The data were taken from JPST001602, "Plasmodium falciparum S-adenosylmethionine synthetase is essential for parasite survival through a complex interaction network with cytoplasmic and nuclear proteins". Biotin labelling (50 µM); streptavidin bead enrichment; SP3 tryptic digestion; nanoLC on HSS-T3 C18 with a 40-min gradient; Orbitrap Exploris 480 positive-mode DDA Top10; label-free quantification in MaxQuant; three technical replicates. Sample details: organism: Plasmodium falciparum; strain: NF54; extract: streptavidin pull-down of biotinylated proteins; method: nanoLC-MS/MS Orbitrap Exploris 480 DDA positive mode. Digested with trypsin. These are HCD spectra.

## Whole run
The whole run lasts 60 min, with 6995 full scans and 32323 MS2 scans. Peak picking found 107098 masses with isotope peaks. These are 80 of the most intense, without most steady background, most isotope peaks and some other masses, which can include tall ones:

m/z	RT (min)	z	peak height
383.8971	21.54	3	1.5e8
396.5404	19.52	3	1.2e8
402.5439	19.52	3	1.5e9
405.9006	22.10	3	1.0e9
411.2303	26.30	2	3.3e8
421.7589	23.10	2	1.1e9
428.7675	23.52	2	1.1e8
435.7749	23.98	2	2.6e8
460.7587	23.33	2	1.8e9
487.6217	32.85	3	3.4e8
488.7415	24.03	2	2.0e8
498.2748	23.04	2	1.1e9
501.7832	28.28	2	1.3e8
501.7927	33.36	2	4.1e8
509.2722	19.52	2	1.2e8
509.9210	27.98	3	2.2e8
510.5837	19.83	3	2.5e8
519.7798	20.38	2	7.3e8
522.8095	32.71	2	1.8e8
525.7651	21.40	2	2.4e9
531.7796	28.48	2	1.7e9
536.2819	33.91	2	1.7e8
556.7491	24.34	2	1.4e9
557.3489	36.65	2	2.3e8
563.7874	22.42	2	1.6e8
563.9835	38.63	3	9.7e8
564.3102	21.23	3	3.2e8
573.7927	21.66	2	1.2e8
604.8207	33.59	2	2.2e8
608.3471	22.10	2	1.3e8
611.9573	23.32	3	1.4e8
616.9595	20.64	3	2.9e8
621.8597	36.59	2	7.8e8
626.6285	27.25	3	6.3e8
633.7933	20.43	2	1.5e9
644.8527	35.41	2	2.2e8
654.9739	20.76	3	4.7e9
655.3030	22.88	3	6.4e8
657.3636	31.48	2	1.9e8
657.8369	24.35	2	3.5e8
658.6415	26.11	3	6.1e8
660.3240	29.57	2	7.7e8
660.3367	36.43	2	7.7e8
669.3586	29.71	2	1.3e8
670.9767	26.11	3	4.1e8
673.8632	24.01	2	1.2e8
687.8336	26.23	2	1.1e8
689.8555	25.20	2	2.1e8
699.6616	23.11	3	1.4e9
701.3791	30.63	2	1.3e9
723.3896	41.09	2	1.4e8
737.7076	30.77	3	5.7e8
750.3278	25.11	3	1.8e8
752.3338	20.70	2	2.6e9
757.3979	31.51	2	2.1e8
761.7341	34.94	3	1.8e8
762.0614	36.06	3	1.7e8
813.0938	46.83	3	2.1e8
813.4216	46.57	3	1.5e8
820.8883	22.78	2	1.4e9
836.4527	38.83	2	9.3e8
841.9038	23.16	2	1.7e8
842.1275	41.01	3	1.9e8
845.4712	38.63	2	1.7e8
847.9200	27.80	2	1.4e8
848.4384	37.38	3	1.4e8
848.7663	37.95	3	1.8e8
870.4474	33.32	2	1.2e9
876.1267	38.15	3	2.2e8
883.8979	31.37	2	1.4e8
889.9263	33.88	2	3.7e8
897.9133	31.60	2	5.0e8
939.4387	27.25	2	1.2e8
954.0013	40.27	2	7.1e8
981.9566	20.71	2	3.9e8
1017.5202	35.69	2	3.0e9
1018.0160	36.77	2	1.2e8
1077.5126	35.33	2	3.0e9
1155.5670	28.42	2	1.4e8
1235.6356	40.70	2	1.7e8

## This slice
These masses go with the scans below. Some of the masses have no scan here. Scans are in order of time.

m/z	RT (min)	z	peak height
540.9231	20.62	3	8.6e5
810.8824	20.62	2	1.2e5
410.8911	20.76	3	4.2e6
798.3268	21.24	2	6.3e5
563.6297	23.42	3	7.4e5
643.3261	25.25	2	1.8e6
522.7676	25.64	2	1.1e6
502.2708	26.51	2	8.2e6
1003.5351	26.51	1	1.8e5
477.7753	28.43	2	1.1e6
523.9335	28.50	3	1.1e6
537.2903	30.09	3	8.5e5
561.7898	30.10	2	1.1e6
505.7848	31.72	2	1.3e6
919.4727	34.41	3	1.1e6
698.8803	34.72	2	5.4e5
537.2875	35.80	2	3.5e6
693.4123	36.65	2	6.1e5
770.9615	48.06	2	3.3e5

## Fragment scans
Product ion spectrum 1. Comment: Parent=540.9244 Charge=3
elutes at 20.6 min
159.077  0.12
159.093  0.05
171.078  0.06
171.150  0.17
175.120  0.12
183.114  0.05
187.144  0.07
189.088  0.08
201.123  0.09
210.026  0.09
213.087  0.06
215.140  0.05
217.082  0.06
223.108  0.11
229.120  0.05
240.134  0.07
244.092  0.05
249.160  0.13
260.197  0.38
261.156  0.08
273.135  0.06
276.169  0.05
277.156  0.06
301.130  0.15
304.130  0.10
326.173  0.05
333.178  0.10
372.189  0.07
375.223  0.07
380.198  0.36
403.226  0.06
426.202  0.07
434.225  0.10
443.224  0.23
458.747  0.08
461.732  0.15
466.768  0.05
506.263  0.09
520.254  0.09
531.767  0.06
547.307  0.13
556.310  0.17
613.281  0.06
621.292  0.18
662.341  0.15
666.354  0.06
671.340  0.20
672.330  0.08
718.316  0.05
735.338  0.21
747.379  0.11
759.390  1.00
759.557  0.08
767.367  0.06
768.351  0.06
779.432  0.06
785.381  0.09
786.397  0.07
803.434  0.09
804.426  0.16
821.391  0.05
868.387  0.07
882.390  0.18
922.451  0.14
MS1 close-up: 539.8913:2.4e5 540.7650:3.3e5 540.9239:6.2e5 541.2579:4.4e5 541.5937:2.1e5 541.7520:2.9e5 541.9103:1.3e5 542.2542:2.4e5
Marked peaks:
* 260.197 = y2 +LK
* 375.223 = y3 +D
* 506.263 = y4 +M
* 621.292 = y5 +D
* 735.338 = y6 +N
* 372.189 = b3 +KQD
* 443.224 = b4 +A
* 556.310 = b5 +L
* 671.340 = b6 +D
* 785.381 = b7 +N
* 718.316 = y6-NH3
* 240.134 = b2-NH3
* 426.202 = b4-NH3
* 767.367 = b7-H2O
* 768.351 = b7-NH3
Sequence: KQDALDNTNDMDLK
Match confidence: high, 99%
Not ruled out: n/a
Probable co-eluting peptide: ASYPDITGEK, charge 2, m/z 540.77; its peaks: b2 159.077, y3 333.178, y4 434.225, y5 547.307, y6 662.341, y7 759.390, y8 922.451

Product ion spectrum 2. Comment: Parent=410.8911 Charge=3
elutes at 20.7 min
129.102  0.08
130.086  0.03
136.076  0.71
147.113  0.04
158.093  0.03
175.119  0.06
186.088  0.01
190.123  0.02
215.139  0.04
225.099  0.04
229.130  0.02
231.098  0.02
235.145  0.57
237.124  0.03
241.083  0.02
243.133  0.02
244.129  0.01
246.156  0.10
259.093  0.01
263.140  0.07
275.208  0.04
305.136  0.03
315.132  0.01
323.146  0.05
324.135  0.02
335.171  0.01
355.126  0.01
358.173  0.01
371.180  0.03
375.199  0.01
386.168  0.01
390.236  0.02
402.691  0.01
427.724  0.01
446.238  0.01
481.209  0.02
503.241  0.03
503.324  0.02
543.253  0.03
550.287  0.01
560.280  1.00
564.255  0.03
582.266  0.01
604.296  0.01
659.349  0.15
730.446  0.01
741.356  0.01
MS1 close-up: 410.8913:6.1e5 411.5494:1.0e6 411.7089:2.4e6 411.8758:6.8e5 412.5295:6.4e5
Marked peaks:
* 147.113 = y1 +K
* 275.208 = y2 +K
* 390.236 = y3 +D
* 503.324 = y4 +L
* 730.446 = y6 +NI
* 243.133 = b2 +LE
* 129.102 = y1-H2O
* 130.086 = y1-NH3
* 550.287 = y9-H2O 2+
* 215.139 = a2
Sequence: LEEENILDKK
Match confidence: fairly high, 90%
Not ruled out: n/a

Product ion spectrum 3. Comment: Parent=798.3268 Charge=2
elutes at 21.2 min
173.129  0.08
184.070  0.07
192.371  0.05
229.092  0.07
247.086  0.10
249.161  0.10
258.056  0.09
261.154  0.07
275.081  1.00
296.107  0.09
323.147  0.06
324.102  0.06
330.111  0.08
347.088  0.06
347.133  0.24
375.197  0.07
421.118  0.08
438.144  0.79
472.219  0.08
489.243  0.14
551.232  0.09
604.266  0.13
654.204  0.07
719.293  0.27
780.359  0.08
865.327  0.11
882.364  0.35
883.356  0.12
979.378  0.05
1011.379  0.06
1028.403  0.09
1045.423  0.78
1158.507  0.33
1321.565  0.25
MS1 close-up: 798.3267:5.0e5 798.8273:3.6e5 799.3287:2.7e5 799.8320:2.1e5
Marked peaks:
* 261.154 = y2 +NK
* 375.197 = y3 +N
* 489.243 = y4 +N
* 604.266 = y5 +D
* 719.293 = y6 +D
* 882.364 = y7 +Y
* 1045.423 = y8 +Y
* 1158.507 = y9 +I
* 1321.565 = y10 +Y
* 275.081 = b2 +NC(+57.02)
* 438.144 = b3 +Y
* 551.232 = b4 +I
* 472.219 = y4-NH3
* 865.327 = y7-NH3
* 1028.403 = y8-NH3
* 258.056 = b2-NH3
* 421.118 = b3-NH3
* 247.086 = a2
* 229.092 = int. NN
* 296.107 = int. C(+57.02)Y-CO
* 324.102 = int. C(+57.02)Y
Sequence: NC(+57.02)YIYYDDNNNK
Match confidence: high, 99%
Not ruled out: n/a

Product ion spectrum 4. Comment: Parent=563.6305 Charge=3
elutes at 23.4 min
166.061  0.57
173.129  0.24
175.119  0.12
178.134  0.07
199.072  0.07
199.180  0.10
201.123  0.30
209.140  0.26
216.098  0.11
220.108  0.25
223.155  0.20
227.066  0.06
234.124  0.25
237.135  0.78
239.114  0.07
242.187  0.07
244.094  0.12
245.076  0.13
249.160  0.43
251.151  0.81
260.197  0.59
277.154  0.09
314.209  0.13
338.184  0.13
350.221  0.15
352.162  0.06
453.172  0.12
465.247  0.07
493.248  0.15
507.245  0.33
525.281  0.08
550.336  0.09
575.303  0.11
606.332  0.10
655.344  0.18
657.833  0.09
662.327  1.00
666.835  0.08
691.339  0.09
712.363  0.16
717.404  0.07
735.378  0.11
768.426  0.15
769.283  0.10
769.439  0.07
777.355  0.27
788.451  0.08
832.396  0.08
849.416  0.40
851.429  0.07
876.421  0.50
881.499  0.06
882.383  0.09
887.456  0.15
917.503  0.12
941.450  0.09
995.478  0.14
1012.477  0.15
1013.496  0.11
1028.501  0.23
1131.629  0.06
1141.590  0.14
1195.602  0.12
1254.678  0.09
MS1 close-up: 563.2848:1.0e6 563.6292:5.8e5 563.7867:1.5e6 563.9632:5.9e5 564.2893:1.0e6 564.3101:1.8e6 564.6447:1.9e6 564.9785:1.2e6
Marked peaks:
* 717.404 = y6
* 788.451 = y7 +A
* 917.503 = y8 +E
* 1131.629 = y10 +TI
* 216.098 = b2 +TN
* 199.072 = b2-NH3
Sequence: TNDQVTIEAAEEIKK
Match confidence: fairly high, 90%
Not ruled out: n/a
Probable co-eluting peptide: LHVDPENFR, charge 2, m/z 563.79; its peaks: y1 175.119, b2 251.151, b3 350.221, b4 465.247, y5 662.327, b6 691.339, y6 777.355, y7 876.421

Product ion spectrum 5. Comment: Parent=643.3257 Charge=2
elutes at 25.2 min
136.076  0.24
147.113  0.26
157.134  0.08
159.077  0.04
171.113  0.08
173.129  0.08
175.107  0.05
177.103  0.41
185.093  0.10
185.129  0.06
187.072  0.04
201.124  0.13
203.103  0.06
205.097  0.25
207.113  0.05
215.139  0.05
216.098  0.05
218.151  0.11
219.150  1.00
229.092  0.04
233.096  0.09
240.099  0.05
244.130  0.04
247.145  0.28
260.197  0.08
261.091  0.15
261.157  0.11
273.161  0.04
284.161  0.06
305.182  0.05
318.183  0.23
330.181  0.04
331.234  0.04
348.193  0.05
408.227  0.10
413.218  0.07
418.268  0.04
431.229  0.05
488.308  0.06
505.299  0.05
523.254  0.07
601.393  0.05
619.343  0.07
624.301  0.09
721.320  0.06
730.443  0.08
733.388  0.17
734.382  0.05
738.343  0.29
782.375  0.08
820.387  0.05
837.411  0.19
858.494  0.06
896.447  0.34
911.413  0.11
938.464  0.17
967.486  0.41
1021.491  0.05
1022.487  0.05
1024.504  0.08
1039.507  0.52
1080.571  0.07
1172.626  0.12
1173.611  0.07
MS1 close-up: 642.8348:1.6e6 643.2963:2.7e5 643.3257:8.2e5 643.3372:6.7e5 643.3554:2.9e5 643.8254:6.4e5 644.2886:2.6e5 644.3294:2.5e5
Marked peaks:
* 147.113 = y1 +K
* 261.157 = y2 +N
* 408.227 = y3 +F
* 523.254 = y4 +D
* 624.301 = y5 +T
* 738.343 = y6 +N
* 837.411 = y7 +V
* 938.464 = y8 +T
* 1039.507 = y9 +T
* 247.145 = b2 +FV
* 348.193 = b3 +T
* 244.130 = y2-NH3
* 721.320 = y6-NH3
* 820.387 = y7-NH3
* 1021.491 = y9-H2O
* 1022.487 = y9-NH3
* 330.181 = b3-H2O
* 431.229 = b4-H2O
* 219.150 = a2
* 173.129 = int. VT-CO
* 175.107 = int. TT-CO
* 185.093 = int. TT-H2O
* 201.124 = int. VT
* 203.103 = int. TT
* 216.098 = int. NT
Sequence: FVTTVNTDFNK
Match confidence: high, 99%
Not ruled out: n/a
Probable co-eluting peptide: IGEQQEIEVIK, charge 2, m/z 643.35; its peaks: b2 171.113, y2 260.197, y4 488.308, y5 601.393, y7 858.494, y10 1172.626

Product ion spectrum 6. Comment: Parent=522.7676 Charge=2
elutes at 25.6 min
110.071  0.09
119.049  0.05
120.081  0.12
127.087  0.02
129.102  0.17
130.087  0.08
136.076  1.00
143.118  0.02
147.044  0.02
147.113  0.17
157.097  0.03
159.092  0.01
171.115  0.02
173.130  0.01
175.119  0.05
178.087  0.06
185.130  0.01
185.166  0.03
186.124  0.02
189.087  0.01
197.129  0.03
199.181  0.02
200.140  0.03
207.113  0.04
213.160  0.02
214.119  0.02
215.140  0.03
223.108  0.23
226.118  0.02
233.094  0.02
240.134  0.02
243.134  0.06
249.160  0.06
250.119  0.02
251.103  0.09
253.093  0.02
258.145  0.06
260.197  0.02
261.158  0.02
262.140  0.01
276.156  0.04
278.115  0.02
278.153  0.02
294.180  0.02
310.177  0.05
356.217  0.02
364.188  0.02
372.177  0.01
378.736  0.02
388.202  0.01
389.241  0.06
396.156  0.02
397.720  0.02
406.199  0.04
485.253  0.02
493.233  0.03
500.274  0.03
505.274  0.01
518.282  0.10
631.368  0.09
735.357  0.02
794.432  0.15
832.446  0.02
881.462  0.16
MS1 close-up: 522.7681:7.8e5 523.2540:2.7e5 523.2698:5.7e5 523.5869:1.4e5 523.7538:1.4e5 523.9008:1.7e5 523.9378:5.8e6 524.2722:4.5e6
Marked peaks:
* 147.113 = y1 +K
* 276.156 = y2 +E
* 389.241 = y3 +L
* 518.282 = y4 +E
* 631.368 = y5 +I
* 794.432 = y6 +Y
* 397.720 = y6 2+
* 881.462 = y7 +S
* 251.103 = b2 +YS
* 129.102 = y1-H2O
* 130.087 = y1-NH3
* 258.145 = y2-H2O
* 500.274 = y4-H2O
* 233.094 = b2-H2O
* 396.156 = b3-H2O
* 223.108 = a2
* 215.140 = int. IE-CO
* 243.134 = int. IE
* 356.217 = int. IEL
* 364.188 = int. SYI
* 372.177 = int. ELE
* 406.199 = int. YIE
* 493.233 = int. SYIE
* 136.076 = Y immonium
Sequence: YSYIELEK
Match confidence: high, 99%
Not ruled out: n/a

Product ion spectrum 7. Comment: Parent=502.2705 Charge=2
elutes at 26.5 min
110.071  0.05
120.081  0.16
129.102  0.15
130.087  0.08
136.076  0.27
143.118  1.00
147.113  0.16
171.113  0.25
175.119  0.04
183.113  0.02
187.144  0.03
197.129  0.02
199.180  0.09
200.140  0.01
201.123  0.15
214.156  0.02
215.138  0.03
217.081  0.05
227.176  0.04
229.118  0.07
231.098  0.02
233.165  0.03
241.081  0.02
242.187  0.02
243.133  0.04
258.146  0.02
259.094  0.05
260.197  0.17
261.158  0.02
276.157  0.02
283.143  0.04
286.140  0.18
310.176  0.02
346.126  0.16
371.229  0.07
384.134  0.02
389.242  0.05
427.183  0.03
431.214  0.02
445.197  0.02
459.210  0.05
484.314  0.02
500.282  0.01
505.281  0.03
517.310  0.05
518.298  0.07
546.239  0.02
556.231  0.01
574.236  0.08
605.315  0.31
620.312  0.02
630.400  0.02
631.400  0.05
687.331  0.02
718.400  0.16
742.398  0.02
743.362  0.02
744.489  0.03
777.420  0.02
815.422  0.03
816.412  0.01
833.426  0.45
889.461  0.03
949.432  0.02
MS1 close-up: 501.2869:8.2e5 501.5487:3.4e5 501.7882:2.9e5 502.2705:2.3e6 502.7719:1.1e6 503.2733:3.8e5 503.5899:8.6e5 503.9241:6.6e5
Marked peaks:
* 147.113 = y1 +K
* 260.197 = y2 +I
* 389.242 = y3 +E
* 605.315 = y5 +SE
* 718.400 = y6 +I
* 833.426 = y7 +D
* 171.113 = b2 +GL
* 286.140 = b3 +D
* 129.102 = y1-H2O
* 130.087 = y1-NH3
* 242.187 = y2-H2O
* 371.229 = y3-H2O
* 815.422 = y7-H2O
* 143.118 = a2
* 258.146 = a3
* 183.113 = int. IS-H2O
* 201.123 = int. IS
* 215.138 = int. EI-CO
* 217.081 = int. SE
* 229.118 = int. LD
* 231.098 = int. EE-CO
* 241.081 = int. EE-H2O
* 243.133 = int. EI
* 259.094 = int. EE
* 346.126 = int. SEE
* 445.197 = int. DISE
* 459.210 = int. ISEE
Sequence: GLDISEEIK
Match confidence: high, 99%
Not ruled out: n/a

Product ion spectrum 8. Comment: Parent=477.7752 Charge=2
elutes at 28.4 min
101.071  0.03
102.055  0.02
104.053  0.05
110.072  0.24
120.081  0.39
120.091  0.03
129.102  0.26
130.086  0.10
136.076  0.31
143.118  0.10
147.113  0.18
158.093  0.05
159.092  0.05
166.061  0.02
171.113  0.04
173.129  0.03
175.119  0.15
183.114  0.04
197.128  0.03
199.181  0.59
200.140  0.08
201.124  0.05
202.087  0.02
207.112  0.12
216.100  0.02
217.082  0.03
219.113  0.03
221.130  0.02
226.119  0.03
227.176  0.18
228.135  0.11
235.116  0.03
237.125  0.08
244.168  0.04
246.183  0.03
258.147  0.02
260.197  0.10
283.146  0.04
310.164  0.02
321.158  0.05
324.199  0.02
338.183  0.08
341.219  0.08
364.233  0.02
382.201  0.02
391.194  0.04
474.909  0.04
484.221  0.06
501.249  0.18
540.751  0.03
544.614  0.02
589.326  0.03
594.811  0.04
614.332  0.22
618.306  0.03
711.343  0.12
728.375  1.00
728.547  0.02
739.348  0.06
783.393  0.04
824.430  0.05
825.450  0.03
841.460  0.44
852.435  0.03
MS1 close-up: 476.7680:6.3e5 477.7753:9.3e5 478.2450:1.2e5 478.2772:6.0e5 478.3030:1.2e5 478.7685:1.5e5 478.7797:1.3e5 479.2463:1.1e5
Marked peaks:
* 175.119 = y1 +R
* 338.183 = y2 +Y
* 501.249 = y3 +Y
* 614.332 = y4 +L
* 728.375 = y5 +N
* 841.460 = y6 +L
* 227.176 = b2 +IL
* 341.219 = b3 +N
* 158.093 = y1-NH3
* 321.158 = y2-NH3
* 484.221 = y3-NH3
* 711.343 = y5-NH3
* 824.430 = y6-NH3
* 199.181 = a2
* 200.140 = int. LN-CO
* 228.135 = int. LN
* 136.076 = Y immonium
Sequence: ILNLYYR
Match confidence: high, 99%
Not ruled out: n/a

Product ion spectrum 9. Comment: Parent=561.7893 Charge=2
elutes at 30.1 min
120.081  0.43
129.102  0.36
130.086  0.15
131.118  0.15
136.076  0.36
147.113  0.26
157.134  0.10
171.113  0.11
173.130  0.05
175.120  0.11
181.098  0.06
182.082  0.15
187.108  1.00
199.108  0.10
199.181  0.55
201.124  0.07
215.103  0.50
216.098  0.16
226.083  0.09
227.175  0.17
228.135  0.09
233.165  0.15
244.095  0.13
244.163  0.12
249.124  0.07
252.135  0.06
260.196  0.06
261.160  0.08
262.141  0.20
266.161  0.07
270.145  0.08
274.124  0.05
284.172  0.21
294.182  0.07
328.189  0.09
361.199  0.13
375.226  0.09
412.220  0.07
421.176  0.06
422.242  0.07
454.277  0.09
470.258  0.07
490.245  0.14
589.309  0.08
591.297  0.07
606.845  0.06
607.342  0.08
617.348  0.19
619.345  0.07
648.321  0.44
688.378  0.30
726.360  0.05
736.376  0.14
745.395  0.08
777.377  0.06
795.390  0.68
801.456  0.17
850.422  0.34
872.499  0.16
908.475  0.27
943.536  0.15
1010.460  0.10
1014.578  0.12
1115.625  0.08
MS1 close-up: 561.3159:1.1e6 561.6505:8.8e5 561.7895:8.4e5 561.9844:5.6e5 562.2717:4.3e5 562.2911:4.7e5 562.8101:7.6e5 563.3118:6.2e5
Marked peaks:
* 147.113 = y1 +K
* 262.141 = y2 +D
* 375.226 = y3 +L
* 490.245 = y4 +D
* 591.297 = y5 +T
* 648.321 = y6 +G
* 795.390 = y7 +F
* 908.475 = y8 +I
* 215.103 = b2 +DV
* 328.189 = b3 +I
* 129.102 = y1-H2O
* 130.086 = y1-NH3
* 777.377 = y7-H2O
* 187.108 = a2
* 233.165 = int. IF-CO
* 261.160 = int. IF
* 421.176 = int. FGTD
* 120.081 = F immonium
Sequence: DVIFGTDLDK
Match confidence: high, 99%
Not ruled out: n/a
Probable co-eluting peptide: IINEPTAAAIAYGLHK, charge 3, m/z 561.32; its peaks: b2 227.175, y2 284.172, y4 454.277, b4 470.258, y6 688.378, y8 872.499, y9 943.536, y10 1014.578, y11 1115.625

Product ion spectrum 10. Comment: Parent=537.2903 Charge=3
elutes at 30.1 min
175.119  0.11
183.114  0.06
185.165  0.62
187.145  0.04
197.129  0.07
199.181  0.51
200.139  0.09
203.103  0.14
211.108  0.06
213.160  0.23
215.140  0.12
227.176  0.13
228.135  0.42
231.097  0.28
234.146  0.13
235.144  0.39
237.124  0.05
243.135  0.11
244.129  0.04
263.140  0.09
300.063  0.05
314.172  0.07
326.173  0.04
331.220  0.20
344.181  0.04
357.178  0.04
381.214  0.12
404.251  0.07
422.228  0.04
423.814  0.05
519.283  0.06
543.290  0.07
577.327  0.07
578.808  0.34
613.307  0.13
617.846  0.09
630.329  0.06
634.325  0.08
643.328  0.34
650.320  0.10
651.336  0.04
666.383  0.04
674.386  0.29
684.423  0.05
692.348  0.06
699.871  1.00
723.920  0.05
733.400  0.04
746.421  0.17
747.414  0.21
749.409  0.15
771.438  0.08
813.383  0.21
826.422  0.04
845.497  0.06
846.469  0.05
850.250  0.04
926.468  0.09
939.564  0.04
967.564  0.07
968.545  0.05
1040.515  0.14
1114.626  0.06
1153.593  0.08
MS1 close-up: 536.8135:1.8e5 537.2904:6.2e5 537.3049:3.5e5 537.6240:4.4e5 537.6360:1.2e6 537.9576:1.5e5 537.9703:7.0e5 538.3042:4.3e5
Marked peaks:
* 404.251 = y3 +KEK
* 519.283 = y4 +D
* 650.320 = y5 +M
* 813.383 = y6 +Y
* 926.468 = y7 +I
* 1040.515 = y8 +N
* 1153.593 = y9 +I
* 692.348 = y11 2+ +TE
* 227.176 = b2 +LI
* 666.383 = b6-H2O
* 199.181 = a2
Sequence: LITEINIYMDKEK
Match confidence: high, 99%
Not ruled out: n/a

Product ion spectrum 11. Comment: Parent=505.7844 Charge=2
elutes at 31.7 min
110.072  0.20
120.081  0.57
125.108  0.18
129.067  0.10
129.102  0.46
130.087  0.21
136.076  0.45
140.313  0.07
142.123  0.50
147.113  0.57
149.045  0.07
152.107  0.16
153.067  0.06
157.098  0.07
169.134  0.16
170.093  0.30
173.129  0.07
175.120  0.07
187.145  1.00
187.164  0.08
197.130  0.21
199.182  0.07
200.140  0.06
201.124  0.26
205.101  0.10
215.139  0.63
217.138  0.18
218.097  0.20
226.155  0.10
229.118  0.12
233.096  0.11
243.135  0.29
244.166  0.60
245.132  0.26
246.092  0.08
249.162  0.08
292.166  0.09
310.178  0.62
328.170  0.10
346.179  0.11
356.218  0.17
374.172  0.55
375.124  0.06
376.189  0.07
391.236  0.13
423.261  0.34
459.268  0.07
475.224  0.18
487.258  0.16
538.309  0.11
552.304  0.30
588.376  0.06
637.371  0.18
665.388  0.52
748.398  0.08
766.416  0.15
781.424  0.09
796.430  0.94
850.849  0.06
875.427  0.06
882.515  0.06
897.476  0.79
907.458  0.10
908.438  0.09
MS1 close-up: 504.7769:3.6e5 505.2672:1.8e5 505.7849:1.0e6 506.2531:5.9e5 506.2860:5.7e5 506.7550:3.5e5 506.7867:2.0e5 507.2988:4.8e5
Marked peaks:
* 147.113 = y1 +K
* 310.178 = y2 +Y
* 423.261 = y3 +I
* 552.304 = y4 +E
* 665.388 = y5 +L
* 796.430 = y6 +M
* 897.476 = y7 +T
* 215.139 = b2 +LT
* 346.179 = b3 +M
* 459.268 = b4 +L
* 129.102 = y1-H2O
* 130.087 = y1-NH3
* 292.166 = y2-H2O
* 197.130 = b2-H2O
* 328.170 = b3-H2O
* 187.145 = a2
* 205.101 = int. TM-CO
* 217.138 = int. ML-CO
* 233.096 = int. TM
* 243.135 = int. LE
* 245.132 = int. ML
* 356.218 = int. LEI
* 374.172 = int. MLE
* 475.224 = int. TMLE
* 487.258 = int. MLEI
* 136.076 = Y immonium
Sequence: LTMLEIYK
Match confidence: high, 99%
Not ruled out: n/a

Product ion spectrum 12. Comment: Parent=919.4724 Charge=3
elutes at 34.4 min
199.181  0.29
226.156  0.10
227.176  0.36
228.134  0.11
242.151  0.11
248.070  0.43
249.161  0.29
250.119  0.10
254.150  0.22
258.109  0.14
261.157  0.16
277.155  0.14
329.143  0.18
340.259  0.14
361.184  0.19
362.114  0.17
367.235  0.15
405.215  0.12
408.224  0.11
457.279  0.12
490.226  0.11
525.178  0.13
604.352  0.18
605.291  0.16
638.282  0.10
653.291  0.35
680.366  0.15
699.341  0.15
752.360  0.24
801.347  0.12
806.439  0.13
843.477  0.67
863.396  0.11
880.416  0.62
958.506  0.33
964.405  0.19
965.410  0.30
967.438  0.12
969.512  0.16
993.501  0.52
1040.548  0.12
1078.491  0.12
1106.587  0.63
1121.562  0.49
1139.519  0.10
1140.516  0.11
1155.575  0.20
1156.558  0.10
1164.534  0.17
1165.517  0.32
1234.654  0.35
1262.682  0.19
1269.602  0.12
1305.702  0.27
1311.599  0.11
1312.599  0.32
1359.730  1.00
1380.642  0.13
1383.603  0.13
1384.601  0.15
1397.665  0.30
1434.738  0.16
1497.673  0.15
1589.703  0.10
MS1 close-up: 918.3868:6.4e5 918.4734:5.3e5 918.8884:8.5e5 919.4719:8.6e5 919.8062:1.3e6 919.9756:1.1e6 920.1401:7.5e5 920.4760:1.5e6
Marked peaks:
* 361.184 = y3 +GER
* 490.226 = y4 +E
* 653.291 = y5 +Y
* 752.360 = y6 +V
* 880.416 = y7 +Q
* 993.501 = y8 +I
* 1106.587 = y9 +L
* 1262.682 = y11 +GV
* 1359.730 = y12 +P
* 680.366 = y12 2+
* 457.279 = b4
* 604.352 = b5 +F
* 806.439 = b7 +TT
* 969.512 = b8 +Y
* 1040.548 = b9 +A
* 1155.575 = b10 +D
* 1269.602 = b11 +N
* 1397.665 = b12 +Q
* 699.341 = b12 2+
* 863.396 = y7-NH3
* 1380.642 = b12-NH3
* 254.150 = int. PGV
* 367.235 = int. PGVL
Sequence: KSQIFTTYADNQPGVLIQVYEGER
Match confidence: high, 99%
Not ruled out: n/a
Probable co-eluting peptide: SC(+57.02)NYFSIYYDDFNK, charge 2, m/z 918.39; its peaks: b2 248.070, y2 261.157, b3 362.114, y3 408.224, b4 525.178, y5 638.282, y6 801.347, y7 964.405, y10 1311.599

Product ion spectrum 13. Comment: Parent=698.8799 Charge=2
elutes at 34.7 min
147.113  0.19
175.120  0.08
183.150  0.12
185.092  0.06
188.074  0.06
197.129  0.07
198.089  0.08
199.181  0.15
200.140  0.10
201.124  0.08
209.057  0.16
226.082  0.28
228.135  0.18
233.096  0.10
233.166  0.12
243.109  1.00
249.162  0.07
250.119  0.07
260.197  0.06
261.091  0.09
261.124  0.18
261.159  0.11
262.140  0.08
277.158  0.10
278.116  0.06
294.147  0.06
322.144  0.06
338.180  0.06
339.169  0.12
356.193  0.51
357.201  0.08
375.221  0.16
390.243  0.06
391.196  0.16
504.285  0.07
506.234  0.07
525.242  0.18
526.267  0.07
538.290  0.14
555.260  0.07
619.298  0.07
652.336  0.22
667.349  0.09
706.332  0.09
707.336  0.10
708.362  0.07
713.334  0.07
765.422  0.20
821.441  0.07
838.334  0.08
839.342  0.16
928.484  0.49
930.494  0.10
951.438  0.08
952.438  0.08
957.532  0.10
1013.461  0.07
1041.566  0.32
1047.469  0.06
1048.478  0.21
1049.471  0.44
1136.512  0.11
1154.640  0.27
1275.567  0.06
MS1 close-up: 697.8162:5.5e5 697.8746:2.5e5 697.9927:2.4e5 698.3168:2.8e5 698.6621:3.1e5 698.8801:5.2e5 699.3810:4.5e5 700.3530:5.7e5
Marked peaks:
* 147.113 = y1 +K
* 262.140 = y2 +D
* 375.221 = y3 +L
* 538.290 = y4 +Y
* 652.336 = y5 +N
* 765.422 = y6 +L
* 928.484 = y7 +Y
* 1041.566 = y8 +I
* 1154.640 = y9 +L
* 243.109 = b2 +NQ
* 356.193 = b3 +L
* 226.082 = b2-NH3
* 338.180 = b3-H2O
* 339.169 = b3-NH3
* 200.140 = int. LN-CO
* 228.135 = int. LN
* 250.119 = int. NY-CO
* 278.116 = int. NY
* 390.243 = int. LIY
* 391.196 = int. YLN
* 504.285 = int. IYLN
Sequence: NQLIYLNYLDK
Match confidence: high, 99%
Not ruled out: n/a

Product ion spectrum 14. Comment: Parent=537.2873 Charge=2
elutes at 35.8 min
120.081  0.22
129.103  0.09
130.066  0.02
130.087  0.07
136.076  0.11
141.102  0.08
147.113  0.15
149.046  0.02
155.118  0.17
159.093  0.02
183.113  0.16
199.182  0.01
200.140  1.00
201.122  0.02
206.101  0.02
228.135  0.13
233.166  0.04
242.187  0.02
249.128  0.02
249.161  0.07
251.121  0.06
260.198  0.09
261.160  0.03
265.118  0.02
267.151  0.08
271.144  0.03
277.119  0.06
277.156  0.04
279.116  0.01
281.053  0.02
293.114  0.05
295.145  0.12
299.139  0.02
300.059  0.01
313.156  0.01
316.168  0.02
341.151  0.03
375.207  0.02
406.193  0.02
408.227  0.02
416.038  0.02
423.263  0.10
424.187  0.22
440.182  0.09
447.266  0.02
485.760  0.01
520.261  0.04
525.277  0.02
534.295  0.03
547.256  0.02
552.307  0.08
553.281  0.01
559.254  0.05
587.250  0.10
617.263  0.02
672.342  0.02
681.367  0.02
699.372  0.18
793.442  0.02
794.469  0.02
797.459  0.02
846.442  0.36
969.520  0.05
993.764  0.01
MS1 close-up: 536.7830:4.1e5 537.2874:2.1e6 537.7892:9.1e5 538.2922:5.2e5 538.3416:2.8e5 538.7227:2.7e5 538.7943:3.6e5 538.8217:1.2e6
Marked peaks:
* 147.113 = y1 +K
* 260.198 = y2 +I
* 423.263 = y3 +Y
* 552.307 = y4 +E
* 699.372 = y5 +F
* 846.442 = y6 +F
* 228.135 = b2 +NI
* 375.207 = b3 +F
* 129.103 = y1-H2O
* 130.087 = y1-NH3
* 242.187 = y2-H2O
* 534.295 = y4-H2O
* 681.367 = y5-H2O
* 200.140 = a2
* 233.166 = int. IF-CO
* 249.161 = int. YI-CO
* 261.160 = int. IF
* 265.118 = int. EY-CO
* 267.151 = int. FF-CO
* 277.119 = int. FE
* 277.156 = int. YI
* 293.114 = int. EY
* 295.145 = int. FF
* 408.227 = int. IFF
* 424.187 = int. FFE
* 440.182 = int. FEY
* 587.250 = int. FFEY
* 120.081 = F immonium
* 136.076 = Y immonium
Sequence: NIFFEYIK
Match confidence: high, 99%
Not ruled out: n/a

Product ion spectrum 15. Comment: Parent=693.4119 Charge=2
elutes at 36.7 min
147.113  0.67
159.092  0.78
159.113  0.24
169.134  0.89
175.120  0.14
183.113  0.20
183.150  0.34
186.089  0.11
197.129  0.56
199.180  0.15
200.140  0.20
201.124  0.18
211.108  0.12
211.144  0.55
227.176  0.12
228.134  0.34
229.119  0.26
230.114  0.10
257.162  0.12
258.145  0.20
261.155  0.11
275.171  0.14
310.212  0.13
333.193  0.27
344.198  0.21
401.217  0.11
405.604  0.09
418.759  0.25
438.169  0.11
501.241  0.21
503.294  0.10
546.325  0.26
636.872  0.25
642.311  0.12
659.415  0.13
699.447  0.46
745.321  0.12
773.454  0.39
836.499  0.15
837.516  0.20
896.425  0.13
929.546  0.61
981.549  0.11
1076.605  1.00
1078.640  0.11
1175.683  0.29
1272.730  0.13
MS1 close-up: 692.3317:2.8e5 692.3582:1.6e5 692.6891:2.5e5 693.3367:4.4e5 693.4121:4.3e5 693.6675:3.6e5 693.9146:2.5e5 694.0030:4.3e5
Marked peaks:
* 147.113 = y1 +K
* 275.171 = y2 +Q
* 546.325 = y5 +GTI
* 659.415 = y6 +I
* 773.454 = y7 +N
* 929.546 = y9 +GV
* 1076.605 = y10 +F
* 1175.683 = y11 +V
* 1272.730 = y12 +P
* 636.872 = y12 2+
* 211.144 = b2 +IP
* 310.212 = b3 +V
* 257.162 = y2-H2O
* 258.145 = y2-NH3
* 981.549 = b10-NH3
* 183.150 = a2
* 169.134 = int. PV-CO
* 197.129 = int. PV
* 200.140 = int. NI-CO
* 228.134 = int. NI
* 344.198 = int. PVF
* 401.217 = int. PVFG
Sequence: IPVFGVNIGTIQK
Match confidence: high, 99%
Not ruled out: n/a

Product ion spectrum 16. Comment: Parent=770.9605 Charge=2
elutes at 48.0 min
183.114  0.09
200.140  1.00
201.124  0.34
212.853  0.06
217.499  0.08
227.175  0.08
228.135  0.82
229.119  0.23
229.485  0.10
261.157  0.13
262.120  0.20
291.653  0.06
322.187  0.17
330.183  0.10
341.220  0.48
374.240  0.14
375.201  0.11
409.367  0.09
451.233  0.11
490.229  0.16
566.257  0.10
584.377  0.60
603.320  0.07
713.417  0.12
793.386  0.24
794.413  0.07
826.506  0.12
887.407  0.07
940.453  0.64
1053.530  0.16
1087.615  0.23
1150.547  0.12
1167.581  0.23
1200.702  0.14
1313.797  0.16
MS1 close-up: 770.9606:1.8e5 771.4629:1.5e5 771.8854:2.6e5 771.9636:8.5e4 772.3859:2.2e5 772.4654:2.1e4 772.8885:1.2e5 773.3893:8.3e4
Marked peaks:
* 261.157 = y2 +NK
* 374.240 = y3 +L
* 584.377 = y5 +PI
* 713.417 = y6 +E
* 826.506 = y7 +L
* 1087.615 = y9 +NF
* 1200.702 = y10 +I
* 1313.797 = y11 +L
* 228.135 = b2 +NI
* 341.220 = b3 +L
* 200.140 = a2
* 227.175 = int. IL
* 262.120 = int. NF
* 375.201 = int. INF
Sequence: NILINFLEPILNK
Match confidence: high, 99%
Not ruled out: n/a
Probable co-eluting peptide: DLFNLFNLDEFR, charge 2, m/z 771.88; its peaks: b2 229.119, y2 322.187, y3 451.233, b4 490.229, y4 566.257, y6 793.386, y7 940.453, y9 1167.581

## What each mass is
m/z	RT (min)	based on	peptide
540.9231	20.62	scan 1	KQDALDNTNDMDLK
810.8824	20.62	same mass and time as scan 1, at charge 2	KQDALDNTNDMDLK
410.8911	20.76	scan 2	LEEENILDKK
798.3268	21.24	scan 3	NC(+57.02)YIYYDDNNNK
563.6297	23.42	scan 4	TNDQVTIEAAEEIKK
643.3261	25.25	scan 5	FVTTVNTDFNK
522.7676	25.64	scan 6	YSYIELEK
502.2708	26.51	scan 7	GLDISEEIK
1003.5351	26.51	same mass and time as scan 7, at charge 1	GLDISEEIK
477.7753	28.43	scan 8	ILNLYYR
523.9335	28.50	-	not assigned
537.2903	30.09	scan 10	LITEINIYMDKEK
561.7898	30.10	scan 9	DVIFGTDLDK
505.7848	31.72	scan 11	LTMLEIYK
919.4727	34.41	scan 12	KSQIFTTYADNQPGVLIQVYEGER
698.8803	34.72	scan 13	NQLIYLNYLDK
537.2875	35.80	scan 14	NIFFEYIK
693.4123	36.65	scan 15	IPVFGVNIGTIQK
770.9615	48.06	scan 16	NILINFLEPILNK